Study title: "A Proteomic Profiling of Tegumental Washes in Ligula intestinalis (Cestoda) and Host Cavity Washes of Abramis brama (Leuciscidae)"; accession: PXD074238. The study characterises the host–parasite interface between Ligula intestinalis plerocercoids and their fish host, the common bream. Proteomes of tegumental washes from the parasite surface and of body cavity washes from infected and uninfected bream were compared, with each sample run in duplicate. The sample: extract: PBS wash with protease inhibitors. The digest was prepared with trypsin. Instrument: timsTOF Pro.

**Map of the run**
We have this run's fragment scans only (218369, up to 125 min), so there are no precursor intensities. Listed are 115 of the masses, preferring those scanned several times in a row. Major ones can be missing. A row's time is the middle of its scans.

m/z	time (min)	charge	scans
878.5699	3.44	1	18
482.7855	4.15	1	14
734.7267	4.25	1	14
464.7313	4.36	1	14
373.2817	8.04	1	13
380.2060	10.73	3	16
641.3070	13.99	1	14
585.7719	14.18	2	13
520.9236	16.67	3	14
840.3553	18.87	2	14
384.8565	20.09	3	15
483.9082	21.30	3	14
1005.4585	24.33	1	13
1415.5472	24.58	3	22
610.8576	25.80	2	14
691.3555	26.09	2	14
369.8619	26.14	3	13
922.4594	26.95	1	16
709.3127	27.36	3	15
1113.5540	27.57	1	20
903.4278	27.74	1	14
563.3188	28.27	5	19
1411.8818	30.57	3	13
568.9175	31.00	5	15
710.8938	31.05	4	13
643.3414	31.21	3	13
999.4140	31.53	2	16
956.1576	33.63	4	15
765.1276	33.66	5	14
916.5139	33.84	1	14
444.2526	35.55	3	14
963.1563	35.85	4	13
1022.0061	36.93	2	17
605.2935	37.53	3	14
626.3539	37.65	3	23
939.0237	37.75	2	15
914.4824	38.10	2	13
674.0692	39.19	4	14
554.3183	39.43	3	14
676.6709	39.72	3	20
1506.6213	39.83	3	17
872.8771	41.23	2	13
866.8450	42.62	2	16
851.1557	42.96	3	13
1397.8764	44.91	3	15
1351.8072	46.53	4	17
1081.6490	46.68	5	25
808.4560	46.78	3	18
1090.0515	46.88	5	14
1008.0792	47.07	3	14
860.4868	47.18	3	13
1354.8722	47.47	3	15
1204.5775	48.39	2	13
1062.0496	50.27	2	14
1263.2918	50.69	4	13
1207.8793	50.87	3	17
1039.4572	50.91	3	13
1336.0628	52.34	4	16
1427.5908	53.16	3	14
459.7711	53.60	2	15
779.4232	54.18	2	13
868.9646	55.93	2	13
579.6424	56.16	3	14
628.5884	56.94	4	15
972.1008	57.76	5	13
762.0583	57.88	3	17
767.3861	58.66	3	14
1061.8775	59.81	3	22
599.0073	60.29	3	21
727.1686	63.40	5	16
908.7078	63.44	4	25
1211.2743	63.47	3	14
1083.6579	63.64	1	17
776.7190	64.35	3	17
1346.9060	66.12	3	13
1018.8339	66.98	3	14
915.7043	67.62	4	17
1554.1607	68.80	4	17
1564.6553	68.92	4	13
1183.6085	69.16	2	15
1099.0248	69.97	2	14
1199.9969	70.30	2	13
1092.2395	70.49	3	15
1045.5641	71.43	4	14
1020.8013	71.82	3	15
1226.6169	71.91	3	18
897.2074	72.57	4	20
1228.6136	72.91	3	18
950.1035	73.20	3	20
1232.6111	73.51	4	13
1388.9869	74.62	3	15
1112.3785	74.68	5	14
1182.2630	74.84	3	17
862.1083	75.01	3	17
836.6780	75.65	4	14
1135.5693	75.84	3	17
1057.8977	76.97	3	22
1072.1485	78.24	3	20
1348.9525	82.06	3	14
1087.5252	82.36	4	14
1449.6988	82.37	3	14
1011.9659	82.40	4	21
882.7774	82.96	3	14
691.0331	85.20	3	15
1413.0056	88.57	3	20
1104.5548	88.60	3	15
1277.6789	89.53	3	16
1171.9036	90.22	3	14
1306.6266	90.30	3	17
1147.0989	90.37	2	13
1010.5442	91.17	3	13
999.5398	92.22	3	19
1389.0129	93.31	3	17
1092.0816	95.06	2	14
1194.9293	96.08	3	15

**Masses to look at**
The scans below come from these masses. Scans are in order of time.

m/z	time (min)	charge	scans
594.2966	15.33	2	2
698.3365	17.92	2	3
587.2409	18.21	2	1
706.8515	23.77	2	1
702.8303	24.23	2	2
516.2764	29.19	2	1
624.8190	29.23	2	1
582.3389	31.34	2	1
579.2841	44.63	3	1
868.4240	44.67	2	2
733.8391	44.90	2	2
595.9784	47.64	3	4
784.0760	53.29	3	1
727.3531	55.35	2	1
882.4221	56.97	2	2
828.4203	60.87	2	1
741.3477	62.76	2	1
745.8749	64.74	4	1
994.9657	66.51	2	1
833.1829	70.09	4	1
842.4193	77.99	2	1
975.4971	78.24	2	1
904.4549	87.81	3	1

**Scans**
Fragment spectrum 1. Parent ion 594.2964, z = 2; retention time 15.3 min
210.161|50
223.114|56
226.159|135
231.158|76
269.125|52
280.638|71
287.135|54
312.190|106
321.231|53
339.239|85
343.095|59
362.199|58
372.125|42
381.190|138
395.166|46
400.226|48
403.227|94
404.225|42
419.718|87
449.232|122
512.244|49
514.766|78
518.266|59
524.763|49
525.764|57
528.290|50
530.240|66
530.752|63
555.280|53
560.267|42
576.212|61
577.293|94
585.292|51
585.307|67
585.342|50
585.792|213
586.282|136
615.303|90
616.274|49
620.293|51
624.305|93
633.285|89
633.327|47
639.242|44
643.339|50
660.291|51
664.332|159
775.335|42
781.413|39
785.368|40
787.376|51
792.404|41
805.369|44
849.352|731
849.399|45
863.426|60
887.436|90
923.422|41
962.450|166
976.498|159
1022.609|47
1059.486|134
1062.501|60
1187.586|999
Best hit: not identified

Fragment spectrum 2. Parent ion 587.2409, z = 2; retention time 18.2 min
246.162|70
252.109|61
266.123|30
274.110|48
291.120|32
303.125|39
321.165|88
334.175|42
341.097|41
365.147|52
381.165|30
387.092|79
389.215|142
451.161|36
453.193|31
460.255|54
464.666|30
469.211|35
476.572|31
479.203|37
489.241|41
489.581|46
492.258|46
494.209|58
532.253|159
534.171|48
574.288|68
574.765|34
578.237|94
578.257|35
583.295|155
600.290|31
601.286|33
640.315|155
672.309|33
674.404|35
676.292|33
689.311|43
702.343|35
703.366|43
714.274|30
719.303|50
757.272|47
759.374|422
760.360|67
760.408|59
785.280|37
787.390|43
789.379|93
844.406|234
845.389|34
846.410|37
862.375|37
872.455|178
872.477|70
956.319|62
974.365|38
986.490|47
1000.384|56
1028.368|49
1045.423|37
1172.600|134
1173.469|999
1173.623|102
Best hit: unidentified

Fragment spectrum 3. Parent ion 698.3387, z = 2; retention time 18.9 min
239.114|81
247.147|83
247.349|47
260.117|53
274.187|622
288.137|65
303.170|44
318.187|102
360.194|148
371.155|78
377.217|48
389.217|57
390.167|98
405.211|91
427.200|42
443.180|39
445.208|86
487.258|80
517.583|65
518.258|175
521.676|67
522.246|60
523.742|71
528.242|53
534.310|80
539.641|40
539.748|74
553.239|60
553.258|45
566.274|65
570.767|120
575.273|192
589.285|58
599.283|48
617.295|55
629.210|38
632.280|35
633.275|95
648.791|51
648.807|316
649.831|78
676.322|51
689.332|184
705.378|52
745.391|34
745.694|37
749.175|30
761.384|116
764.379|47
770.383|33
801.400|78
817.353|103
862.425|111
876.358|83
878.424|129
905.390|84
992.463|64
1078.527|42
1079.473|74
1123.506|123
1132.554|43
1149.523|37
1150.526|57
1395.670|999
Best hit: VFASETKDEDVR [99%]
Ions assigned: y2 = 274.187, y3 = 389.217, y4 = 518.258, y5 = 633.275, y6 = 761.384, y7 = 862.425, y9++ = 539.748, y10 = 1149.523, y10++ = 575.273, y11++ = 648.807, b2 = 247.147, b3 = 318.187, b4 = 405.211, b8 = 878.424, y10-H2O++ = 566.274, b6-H2O = 617.295, b7-H2O = 745.391, b10-NH3++ = 553.239, a4 = 377.217, prec-H2O++ = 689.332, prec = 1395.670

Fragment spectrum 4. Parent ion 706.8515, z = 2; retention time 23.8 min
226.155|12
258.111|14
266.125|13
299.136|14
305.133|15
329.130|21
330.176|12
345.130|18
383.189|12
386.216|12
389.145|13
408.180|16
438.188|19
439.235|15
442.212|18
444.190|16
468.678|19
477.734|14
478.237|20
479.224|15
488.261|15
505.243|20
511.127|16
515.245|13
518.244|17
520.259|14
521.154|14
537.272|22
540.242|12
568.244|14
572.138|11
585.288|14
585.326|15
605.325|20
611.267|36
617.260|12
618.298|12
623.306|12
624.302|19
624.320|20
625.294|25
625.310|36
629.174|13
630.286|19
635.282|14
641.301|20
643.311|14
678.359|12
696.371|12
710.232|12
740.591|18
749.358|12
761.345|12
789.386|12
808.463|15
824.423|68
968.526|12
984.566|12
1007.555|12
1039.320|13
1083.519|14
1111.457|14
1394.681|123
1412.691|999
Best hit: KGGSMQTVSSQFR [90%]
Ions assigned: y4 = 537.272, y5 = 624.302, y7 = 824.423, y9 = 1083.519, b4 = 330.176, b8 = 789.386, y4-NH3 = 520.259, b5-NH3 = 444.190, b12-NH3++ = 611.267, prec = 1412.691

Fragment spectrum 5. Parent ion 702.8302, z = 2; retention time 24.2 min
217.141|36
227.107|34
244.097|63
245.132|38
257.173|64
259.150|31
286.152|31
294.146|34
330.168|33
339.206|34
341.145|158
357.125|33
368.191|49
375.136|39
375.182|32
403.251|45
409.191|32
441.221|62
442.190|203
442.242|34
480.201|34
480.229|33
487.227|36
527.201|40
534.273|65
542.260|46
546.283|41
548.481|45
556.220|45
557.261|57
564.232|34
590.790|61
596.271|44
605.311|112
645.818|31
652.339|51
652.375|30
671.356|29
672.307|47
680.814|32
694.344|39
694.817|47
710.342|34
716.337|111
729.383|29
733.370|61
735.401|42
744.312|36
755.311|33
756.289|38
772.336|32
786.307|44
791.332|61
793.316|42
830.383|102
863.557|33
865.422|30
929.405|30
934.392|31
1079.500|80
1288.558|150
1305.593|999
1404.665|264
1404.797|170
Best hit: VPENTMQAMQQK [70%]
Ions assigned: y4 = 534.273, y5 = 605.311, y6 = 733.370, y9 = 1079.500, y11 = 1305.593, b6 = 672.307, y6-NH3 = 716.337, prec = 1404.665, internal-PEN = 341.145

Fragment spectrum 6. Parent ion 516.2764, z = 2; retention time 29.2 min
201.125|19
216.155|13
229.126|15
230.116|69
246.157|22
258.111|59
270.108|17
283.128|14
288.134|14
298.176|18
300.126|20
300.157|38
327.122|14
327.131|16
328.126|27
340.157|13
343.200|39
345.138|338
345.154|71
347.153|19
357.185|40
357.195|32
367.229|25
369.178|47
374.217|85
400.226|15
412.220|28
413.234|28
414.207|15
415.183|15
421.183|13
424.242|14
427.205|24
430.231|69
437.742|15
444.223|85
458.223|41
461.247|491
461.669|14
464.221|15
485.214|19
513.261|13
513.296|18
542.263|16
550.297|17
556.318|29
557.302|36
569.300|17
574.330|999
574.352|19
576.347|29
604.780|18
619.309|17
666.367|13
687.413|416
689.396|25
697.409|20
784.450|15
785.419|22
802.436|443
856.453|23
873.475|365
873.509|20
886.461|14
Best hit: SAADIISQAR [75%]; alternatively SAADLISQAR [25%]
These differ only by I and L, which have the same mass.
Ions assigned for the leading candidate: y2 = 246.157, y3 = 374.217, y4 = 461.247, y5 = 574.330, y6 = 687.413, y7 = 802.436, y8 = 873.475, b3 = 230.116, b4 = 345.138, b5 = 458.223, y2-NH3 = 229.126, y3-NH3 = 357.185, y4-NH3 = 444.223, y5-H2O = 556.318, y5-NH3 = 557.302, y7-NH3 = 785.419, y8-NH3 = 856.453, b4-H2O = 327.131, a5 = 430.231, internal-ADI = 300.157

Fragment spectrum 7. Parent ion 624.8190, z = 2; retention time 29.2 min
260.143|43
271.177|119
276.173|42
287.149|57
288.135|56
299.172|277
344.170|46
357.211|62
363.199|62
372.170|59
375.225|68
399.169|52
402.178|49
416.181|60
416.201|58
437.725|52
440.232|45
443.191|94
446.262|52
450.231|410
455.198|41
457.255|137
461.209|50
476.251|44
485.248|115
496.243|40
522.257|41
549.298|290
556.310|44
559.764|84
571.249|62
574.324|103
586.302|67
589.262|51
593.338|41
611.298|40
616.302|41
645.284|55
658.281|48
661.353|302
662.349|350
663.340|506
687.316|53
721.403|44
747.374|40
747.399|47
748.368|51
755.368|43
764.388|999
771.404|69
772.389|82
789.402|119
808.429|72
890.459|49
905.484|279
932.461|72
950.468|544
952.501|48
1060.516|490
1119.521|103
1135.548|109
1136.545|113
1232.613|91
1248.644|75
Best hit: IGQWTNVSSTR [99%]
Ions assigned: y3 = 363.199, y4 = 450.231, y5 = 549.298, y6 = 663.340, y7 = 764.388, y8 = 950.468, y10 = 1135.548, b3 = 299.172, b4 = 485.248, b5 = 586.302, y8-H2O = 932.461, y9-H2O = 1060.516, y10-NH3++ = 559.764, a3 = 271.177, a4 = 457.255, prec-NH3++ = 616.302, internal-WT = 288.135, internal-WTN = 402.178, y10 iso1 = 1136.545

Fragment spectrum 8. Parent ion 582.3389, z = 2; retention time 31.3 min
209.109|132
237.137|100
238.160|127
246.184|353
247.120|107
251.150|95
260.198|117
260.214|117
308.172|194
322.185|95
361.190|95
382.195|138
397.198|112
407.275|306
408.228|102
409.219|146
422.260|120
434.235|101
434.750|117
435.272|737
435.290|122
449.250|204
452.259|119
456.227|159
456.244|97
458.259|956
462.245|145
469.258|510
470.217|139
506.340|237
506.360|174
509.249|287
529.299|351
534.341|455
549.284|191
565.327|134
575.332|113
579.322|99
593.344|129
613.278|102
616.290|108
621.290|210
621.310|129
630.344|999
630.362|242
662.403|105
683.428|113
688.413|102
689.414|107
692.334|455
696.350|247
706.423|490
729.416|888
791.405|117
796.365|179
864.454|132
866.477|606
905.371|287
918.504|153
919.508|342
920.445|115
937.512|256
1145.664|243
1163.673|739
Best hit: LLAHVTAPDVK [99%]
Ions assigned: y2 = 246.184, y4 = 458.259, y5 = 529.299, y6 = 630.344, y7 = 729.416, y8 = 866.477, y9 = 937.512, y9++ = 469.258, b4 = 435.272, b5 = 534.341, b7 = 706.423, b9 = 918.504, y9-H2O = 919.508, b7-H2O = 688.413, a4 = 407.275, prec = 1163.673, internal-HV = 237.137, internal-AHV = 308.172, internal-AHVT = 409.219

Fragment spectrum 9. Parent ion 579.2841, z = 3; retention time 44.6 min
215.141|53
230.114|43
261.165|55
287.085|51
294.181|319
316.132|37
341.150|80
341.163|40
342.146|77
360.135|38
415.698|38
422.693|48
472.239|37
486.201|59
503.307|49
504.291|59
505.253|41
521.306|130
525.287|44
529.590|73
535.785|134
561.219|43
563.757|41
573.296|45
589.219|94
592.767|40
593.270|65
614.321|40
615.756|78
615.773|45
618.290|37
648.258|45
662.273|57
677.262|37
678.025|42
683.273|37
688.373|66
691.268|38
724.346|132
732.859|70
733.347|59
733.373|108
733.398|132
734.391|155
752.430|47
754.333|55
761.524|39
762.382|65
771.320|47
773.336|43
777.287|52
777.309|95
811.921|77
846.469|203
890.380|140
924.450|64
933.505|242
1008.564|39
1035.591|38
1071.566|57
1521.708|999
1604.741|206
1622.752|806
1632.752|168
Best hit: LTGSC[+57.0215]FHSLPDQVFK [99%]
Ions assigned: y2 = 294.181, y4 = 521.306, y6 = 733.398, y7 = 846.469, y8 = 933.505, y9++ = 535.785, y12++ = 732.859, y13 = 1521.708, y14 = 1622.752, b2 = 215.141, b8 = 890.380, y4-NH3 = 504.291, y12-NH3++ = 724.346, y14-H2O = 1604.741

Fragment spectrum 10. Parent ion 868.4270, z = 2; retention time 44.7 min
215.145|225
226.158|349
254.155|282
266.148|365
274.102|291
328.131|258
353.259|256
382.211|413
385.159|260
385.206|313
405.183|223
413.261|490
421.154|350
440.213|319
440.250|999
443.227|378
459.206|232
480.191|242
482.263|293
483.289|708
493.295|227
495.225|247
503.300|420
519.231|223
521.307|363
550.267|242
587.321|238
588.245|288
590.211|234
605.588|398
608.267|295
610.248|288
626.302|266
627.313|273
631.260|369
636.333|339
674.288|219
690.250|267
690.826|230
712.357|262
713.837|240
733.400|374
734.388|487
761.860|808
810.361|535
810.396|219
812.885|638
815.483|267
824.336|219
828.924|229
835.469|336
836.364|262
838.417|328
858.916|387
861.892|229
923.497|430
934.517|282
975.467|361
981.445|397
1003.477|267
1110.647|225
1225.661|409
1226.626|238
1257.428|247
Best hit: LTGSC[+57.0215]FHSLPDQVFK [90%]
Ions assigned: y4 = 521.307, y5 = 636.333, y6 = 733.400, b5 = 519.231, b9 = 1003.477, b11++ = 608.267, y4-H2O = 503.300, b3-H2O = 254.155

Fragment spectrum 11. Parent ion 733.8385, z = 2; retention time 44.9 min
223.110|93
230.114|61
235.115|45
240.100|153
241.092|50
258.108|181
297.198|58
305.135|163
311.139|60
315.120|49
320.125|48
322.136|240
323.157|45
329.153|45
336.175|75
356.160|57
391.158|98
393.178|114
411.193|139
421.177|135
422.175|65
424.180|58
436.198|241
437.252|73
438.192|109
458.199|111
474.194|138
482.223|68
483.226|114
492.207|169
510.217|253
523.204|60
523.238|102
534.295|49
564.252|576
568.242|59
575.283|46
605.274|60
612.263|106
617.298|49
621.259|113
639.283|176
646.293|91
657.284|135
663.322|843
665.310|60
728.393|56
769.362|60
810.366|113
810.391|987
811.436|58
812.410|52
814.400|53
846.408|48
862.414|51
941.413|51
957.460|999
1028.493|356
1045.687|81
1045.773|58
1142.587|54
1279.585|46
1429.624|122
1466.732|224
Best hit: TSSYAFFVQTC[+57.0215]R [99%]
Ions assigned: y3 = 436.198, y4 = 564.252, y5 = 663.322, y6 = 810.391, y7 = 957.460, y8 = 1028.493, b5 = 510.217, b6 = 657.284, y5-NH3 = 646.293, b3-H2O = 258.108, b4-H2O = 421.177, b5-H2O = 492.207, b6-H2O = 639.283, a5 = 482.223, internal-QT = 230.114, internal-SYA = 322.136

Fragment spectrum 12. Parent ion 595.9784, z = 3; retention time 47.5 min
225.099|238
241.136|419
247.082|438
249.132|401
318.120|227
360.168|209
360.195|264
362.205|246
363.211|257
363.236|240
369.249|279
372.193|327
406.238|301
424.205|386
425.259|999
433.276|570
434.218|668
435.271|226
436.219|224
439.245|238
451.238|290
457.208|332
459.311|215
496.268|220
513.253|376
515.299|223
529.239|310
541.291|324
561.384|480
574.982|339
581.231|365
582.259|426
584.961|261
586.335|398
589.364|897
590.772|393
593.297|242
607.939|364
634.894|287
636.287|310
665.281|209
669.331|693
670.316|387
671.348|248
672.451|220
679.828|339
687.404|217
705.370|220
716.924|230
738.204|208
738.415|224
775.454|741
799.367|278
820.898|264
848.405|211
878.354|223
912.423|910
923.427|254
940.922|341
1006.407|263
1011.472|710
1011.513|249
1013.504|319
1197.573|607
Best hit: KTFLVWVNEEDHLR [80%]
Ions assigned: y3 = 425.259, y5 = 669.331, y7 = 912.423, y8 = 1011.472, y9 = 1197.573, y11++ = 705.370, b5 = 589.364, b6 = 775.454, y9-NH3++ = 590.772, y13-NH3++ = 820.898, b3-NH3 = 360.195, internal-WVNE = 529.239

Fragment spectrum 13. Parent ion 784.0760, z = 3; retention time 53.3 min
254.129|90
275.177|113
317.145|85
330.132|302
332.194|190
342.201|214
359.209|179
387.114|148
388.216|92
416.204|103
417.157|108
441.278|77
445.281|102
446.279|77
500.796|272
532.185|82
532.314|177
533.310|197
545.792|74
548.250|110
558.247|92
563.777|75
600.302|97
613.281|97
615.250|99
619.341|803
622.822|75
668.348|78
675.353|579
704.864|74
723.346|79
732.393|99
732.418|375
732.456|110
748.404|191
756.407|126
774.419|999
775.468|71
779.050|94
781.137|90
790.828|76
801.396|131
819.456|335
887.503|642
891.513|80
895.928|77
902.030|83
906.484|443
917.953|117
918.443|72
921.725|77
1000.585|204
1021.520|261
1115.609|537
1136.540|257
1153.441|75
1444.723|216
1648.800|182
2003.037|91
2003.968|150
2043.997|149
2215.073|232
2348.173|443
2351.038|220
Best hit: KVMSTGAVLLDVDDSSLSSIGQK [99%]
Ions assigned: y3 = 332.194, y4 = 445.281, y5 = 532.314, y6 = 619.341, y7 = 732.418, y8 = 819.456, y9 = 906.484, y10 = 1021.520, y11 = 1136.540, b3 = 359.209, b7 = 675.353, b8 = 774.419, b9 = 887.503, b10 = 1000.585, b10++ = 500.796, b11 = 1115.609, b14 = 1444.723, y14-H2O++ = 723.346, b8-H2O = 756.407, b16-NH3++ = 801.396, internal-STGA = 317.145, internal-DVD = 330.132, internal-LLD = 342.201

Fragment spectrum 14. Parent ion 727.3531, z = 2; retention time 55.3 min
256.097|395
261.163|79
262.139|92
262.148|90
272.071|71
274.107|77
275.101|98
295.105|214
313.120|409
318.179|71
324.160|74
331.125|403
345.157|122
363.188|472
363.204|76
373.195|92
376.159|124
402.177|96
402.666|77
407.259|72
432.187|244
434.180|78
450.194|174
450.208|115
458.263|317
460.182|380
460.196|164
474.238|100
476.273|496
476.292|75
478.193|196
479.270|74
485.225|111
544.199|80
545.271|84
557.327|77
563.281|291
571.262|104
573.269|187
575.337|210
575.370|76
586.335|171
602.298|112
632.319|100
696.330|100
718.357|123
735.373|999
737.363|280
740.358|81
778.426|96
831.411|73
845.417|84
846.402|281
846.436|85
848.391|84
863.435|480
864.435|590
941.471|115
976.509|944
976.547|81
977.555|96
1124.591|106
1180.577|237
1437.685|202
Best hit: DGTGFLQC[+57.0215]VLTDK [99%]
Ions assigned: y2 = 262.139, y3 = 363.188, y4 = 476.273, y5 = 575.337, y6 = 735.373, y7 = 863.435, y8 = 976.509, b3 = 274.107, b4 = 331.125, b5 = 478.193, y4-H2O = 458.263, y5-H2O = 557.327, y7-H2O = 845.417, y7-NH3 = 846.402, y11-H2O++ = 632.319, b3-H2O = 256.097, b4-H2O = 313.120, b5-H2O = 460.182, b6-H2O = 573.269, prec-H2O++ = 718.357, internal-GFL = 318.179, internal-C[+57.0215]VLT = 474.238

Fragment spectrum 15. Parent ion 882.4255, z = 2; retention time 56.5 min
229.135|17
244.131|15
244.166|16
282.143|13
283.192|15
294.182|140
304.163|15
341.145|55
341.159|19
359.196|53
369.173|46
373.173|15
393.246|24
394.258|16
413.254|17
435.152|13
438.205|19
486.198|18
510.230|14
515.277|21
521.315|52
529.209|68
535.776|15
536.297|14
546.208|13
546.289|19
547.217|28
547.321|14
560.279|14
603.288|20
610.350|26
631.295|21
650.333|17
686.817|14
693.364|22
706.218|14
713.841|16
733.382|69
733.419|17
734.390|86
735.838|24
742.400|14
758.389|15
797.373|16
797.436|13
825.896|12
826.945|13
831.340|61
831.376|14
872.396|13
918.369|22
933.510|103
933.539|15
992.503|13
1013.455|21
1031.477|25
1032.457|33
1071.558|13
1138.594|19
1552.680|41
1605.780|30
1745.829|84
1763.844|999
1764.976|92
Compared with scan 10, the neutral mass is about 28.00 Da heavier. The peaks in common include that scan's y4. Shifted by that mass: scan 10's b5 to 547.217, b9 to 1031.477.
Best hit: [+27.9949]-LTGSC[+57.0215]FHSLPDQVFK [80%]
Ions assigned: y2 = 294.182, y3 = 393.246, y4 = 521.315, y6 = 733.382, y8 = 933.510, y9++ = 535.776, b5 = 547.217, b7 = 831.340, b8 = 918.369, b9 = 1031.477, b13++ = 735.838, b3-H2O = 282.143, b4-H2O = 369.173, b5-H2O = 529.209, b9-H2O = 1013.455, prec = 1763.844, internal-PDQ = 341.145

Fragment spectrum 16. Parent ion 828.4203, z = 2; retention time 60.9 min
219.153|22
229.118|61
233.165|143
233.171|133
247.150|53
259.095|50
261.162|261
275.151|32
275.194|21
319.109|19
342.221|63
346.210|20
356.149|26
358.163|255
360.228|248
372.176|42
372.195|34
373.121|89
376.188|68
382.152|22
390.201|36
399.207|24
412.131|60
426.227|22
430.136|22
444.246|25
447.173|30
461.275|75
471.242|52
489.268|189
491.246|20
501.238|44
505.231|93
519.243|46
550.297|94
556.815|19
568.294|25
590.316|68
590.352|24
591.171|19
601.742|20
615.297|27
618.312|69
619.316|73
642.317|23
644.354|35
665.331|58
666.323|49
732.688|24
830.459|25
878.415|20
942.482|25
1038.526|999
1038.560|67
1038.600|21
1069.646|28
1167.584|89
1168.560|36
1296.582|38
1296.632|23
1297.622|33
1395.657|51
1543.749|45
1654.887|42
Best hit: IFVEEPIYDEFVR [99%]
Ions assigned: y4 = 550.297, y5 = 665.331, y7++ = 471.242, y8 = 1038.526, y9 = 1167.584, y10 = 1296.632, y11 = 1395.657, b2 = 261.162, b3 = 360.228, b4 = 489.268, b5 = 618.312, b3-H2O = 342.221, a2 = 233.165, a4 = 461.275, a5 = 590.316, internal-VE = 229.118, internal-EE = 259.095, internal-VEE = 358.163, internal-FVE = 376.188, internal-FVEE = 505.231

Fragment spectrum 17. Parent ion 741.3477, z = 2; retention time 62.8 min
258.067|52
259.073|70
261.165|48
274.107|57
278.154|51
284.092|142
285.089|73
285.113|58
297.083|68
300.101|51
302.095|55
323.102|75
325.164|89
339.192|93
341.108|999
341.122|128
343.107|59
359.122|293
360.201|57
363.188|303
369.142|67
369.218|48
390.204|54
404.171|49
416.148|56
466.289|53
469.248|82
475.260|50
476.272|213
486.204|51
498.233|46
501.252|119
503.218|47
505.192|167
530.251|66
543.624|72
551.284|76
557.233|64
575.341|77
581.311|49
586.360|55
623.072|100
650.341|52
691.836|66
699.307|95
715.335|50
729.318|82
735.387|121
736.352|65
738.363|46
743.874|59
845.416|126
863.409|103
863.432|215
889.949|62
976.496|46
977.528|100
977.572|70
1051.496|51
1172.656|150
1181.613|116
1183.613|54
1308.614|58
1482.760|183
Relative to scan 14, the neutral mass is about 27.99 Da heavier. Recurring here: scan 14's y3, y4, y5 and y7. Shifted by that mass: scan 14's b3 to 302.095, b4 to 359.122.
Best hit: [+27.9949]-DGTGFLQC[+57.0215]VLTDK [90%]
Ions assigned: y3 = 363.188, y4 = 476.272, y5 = 575.341, y7 = 863.432, b3 = 302.095, b4 = 359.122, y7-H2O = 845.416, b3-H2O = 284.092, b4-H2O = 341.108, b7-H2O = 729.318, a3 = 274.107, internal-LQC[+57.0215]V = 501.252

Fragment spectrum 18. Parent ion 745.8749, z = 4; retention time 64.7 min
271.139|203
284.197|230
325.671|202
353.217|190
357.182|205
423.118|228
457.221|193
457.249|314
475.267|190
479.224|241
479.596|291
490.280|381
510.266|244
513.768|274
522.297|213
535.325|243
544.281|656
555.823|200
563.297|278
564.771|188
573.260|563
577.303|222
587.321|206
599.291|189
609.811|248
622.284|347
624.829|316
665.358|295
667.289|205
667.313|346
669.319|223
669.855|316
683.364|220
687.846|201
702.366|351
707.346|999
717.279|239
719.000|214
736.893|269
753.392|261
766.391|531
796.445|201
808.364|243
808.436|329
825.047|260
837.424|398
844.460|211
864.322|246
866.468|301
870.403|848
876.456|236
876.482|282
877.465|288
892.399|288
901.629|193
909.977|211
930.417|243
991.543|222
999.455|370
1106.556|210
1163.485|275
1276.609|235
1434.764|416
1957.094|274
Best hit: MHKMLN[+0.9840]VGLLQPAAVTIYEYYSPNAR [40%]; alternatively MHKMLNVGLLQ[+0.9840]PAAVTIYEYYSPNAR [35%]
The fragments leave the site open.
Ions assigned for the leading candidate: y4 = 457.249, y5 = 544.281, y6 = 707.346, y7 = 870.403, y8 = 999.455, b13 = 1434.764, b14++ = 753.392, b18++ = 991.543, y9-NH3++ = 573.260, b7-H2O = 837.424, b11-H2O++ = 624.829, b16-H2O++ = 844.460, internal-GLL = 284.197

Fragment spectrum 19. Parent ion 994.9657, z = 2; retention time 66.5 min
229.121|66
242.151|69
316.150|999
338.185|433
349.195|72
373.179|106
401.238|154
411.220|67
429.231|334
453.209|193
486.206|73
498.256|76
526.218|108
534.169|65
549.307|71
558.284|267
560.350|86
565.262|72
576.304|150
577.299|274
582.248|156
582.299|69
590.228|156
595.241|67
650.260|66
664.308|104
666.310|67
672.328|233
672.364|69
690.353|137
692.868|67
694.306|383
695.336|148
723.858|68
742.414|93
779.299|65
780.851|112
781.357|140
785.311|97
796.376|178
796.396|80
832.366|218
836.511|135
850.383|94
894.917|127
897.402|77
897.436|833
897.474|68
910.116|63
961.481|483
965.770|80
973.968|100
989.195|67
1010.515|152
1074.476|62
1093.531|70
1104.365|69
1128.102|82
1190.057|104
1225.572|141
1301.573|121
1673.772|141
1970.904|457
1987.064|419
Best hit: SLDLFNC[+57.0215]EITTLEDYR [99%]
Ions assigned: y2 = 338.185, y3 = 453.209, y4 = 582.248, y5 = 695.336, y6 = 796.376, y7 = 897.436, y8 = 1010.515, y12++ = 780.851, y13 = 1673.772, y14++ = 894.917, b3 = 316.150, b4 = 429.231, b5 = 576.304, b6 = 690.353, b7 = 850.383, b4-H2O = 411.220, b5-H2O = 558.284, b6-H2O = 672.328, b7-H2O = 832.366, b9-H2O = 1074.476, a4 = 401.238, y12++ iso1 = 781.357

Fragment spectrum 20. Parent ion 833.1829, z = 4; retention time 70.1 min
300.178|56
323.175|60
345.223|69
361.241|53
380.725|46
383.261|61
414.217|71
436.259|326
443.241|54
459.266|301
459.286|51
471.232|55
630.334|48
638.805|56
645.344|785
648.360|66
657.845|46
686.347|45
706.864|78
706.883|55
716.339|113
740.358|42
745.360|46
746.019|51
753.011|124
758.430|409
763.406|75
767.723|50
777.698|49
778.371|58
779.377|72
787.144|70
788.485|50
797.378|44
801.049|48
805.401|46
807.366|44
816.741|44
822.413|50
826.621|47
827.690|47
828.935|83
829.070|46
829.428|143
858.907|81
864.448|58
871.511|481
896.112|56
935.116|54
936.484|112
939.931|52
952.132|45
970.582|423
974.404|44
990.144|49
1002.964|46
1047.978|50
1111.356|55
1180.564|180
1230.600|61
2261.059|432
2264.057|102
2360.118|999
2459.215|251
Best hit: not identified

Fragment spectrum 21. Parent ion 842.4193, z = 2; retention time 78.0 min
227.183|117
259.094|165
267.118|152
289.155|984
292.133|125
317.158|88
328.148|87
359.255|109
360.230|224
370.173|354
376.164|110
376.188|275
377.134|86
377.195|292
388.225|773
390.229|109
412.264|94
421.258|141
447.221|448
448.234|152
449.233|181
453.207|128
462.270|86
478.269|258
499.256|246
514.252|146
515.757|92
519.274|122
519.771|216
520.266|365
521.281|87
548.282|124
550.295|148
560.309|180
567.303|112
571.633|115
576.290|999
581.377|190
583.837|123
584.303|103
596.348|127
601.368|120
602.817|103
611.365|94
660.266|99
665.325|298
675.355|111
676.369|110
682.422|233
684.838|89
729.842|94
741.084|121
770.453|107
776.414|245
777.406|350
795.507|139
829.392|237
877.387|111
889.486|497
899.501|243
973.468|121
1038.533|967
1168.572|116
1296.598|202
Relative to scan 16, this peptide measures about 28.00 Da heavier. Recurring here: scan 16's y4, y5 and y8. Moved by the same mass: that scan's b2 to 289.155, b3 to 388.225.
Best hit: [+27.9949]-IFVEEPIYDEFVR [85%]
Ions assigned: y3 = 421.258, y4 = 550.295, y5 = 665.325, y8 = 1038.533, y8++ = 519.771, y10 = 1296.598, b2 = 289.155, b3 = 388.225, b4-H2O = 499.256, a3 = 360.230, internal-FVE = 376.188

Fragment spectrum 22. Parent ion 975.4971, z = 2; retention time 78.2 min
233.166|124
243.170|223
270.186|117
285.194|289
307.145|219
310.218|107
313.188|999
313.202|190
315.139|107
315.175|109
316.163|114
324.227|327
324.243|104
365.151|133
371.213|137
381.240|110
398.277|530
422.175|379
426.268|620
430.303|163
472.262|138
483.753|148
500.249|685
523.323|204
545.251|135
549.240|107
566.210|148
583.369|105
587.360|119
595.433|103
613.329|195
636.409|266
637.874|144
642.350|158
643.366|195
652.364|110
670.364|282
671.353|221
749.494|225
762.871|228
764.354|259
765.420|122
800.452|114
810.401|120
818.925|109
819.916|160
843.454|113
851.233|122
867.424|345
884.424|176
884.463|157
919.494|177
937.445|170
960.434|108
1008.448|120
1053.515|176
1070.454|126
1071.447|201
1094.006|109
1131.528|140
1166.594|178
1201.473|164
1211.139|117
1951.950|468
Best hit: AIGAIPLLMGEYWIDC[+57.0215]K [50%]; alternatively AIGALPLLMGEYWIDC[+57.0215]K [50%]
These differ only by I and L, which have the same mass.
Ions assigned for the leading candidate: y2 = 307.145, y3 = 422.175, y8 = 1070.454, y12++ = 762.871, b4 = 313.188, b5 = 426.268, b6 = 523.323, b7 = 636.409, b8 = 749.494, y13-H2O++ = 810.401, a4 = 285.194, a5 = 398.277, internal-IPL = 324.227

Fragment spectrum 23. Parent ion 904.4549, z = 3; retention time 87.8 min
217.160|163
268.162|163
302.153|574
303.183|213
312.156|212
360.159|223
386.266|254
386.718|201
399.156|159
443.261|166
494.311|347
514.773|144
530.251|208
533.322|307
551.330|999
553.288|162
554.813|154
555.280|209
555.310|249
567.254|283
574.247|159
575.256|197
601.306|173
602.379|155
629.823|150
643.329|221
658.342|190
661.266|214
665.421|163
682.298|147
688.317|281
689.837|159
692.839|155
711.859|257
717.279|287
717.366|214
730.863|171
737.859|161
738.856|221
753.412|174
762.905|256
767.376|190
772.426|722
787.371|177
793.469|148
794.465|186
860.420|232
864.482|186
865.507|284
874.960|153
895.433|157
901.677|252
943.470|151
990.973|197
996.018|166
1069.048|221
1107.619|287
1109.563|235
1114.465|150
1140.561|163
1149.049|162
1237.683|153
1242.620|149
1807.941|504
Best hit: MIGIC[+57.0215]EAENLMLVMELAELGPLHK [90%]
Ions assigned: y4 = 494.311, y5 = 551.330, y7 = 793.469, y8 = 864.482, y11 = 1237.683, y19++ = 1069.048, y20++ = 1149.049, b3 = 302.153, y18-NH3++ = 996.018, y20-NH3++ = 1140.561, internal-VME = 360.159

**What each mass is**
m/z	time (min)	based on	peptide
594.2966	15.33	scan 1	unknown
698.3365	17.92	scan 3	VFASETKDEDVR
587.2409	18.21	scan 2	unknown
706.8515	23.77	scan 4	KGGSMQTVSSQFR
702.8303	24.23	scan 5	VPENTMQAMQQK (uncertain)
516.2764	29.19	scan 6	SAADIISQAR (I or L uncertain)
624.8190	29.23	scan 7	IGQWTNVSSTR
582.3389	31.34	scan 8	LLAHVTAPDVK
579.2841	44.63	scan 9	LTGSC[+57.0215]FHSLPDQVFK
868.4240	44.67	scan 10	LTGSC[+57.0215]FHSLPDQVFK
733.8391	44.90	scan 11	TSSYAFFVQTC[+57.0215]R
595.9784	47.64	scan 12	KTFLVWVNEEDHLR (uncertain)
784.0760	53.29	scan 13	KVMSTGAVLLDVDDSSLSSIGQK
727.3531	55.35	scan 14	DGTGFLQC[+57.0215]VLTDK
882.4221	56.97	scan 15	[+27.9949]-LTGSC[+57.0215]FHSLPDQVFK (uncertain)
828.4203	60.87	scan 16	IFVEEPIYDEFVR
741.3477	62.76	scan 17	[+27.9949]-DGTGFLQC[+57.0215]VLTDK
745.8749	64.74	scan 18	MHKMLN[+0.9840]VGLLQPAAVTIYEYYSPNAR (only a guess)
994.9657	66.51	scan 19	SLDLFNC[+57.0215]EITTLEDYR
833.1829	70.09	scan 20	unknown
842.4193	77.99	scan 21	[+27.9949]-IFVEEPIYDEFVR
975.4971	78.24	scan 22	AIGAIPLLMGEYWIDC[+57.0215]K (I or L uncertain)
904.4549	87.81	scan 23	MIGIC[+57.0215]EAENLMLVMELAELGPLHK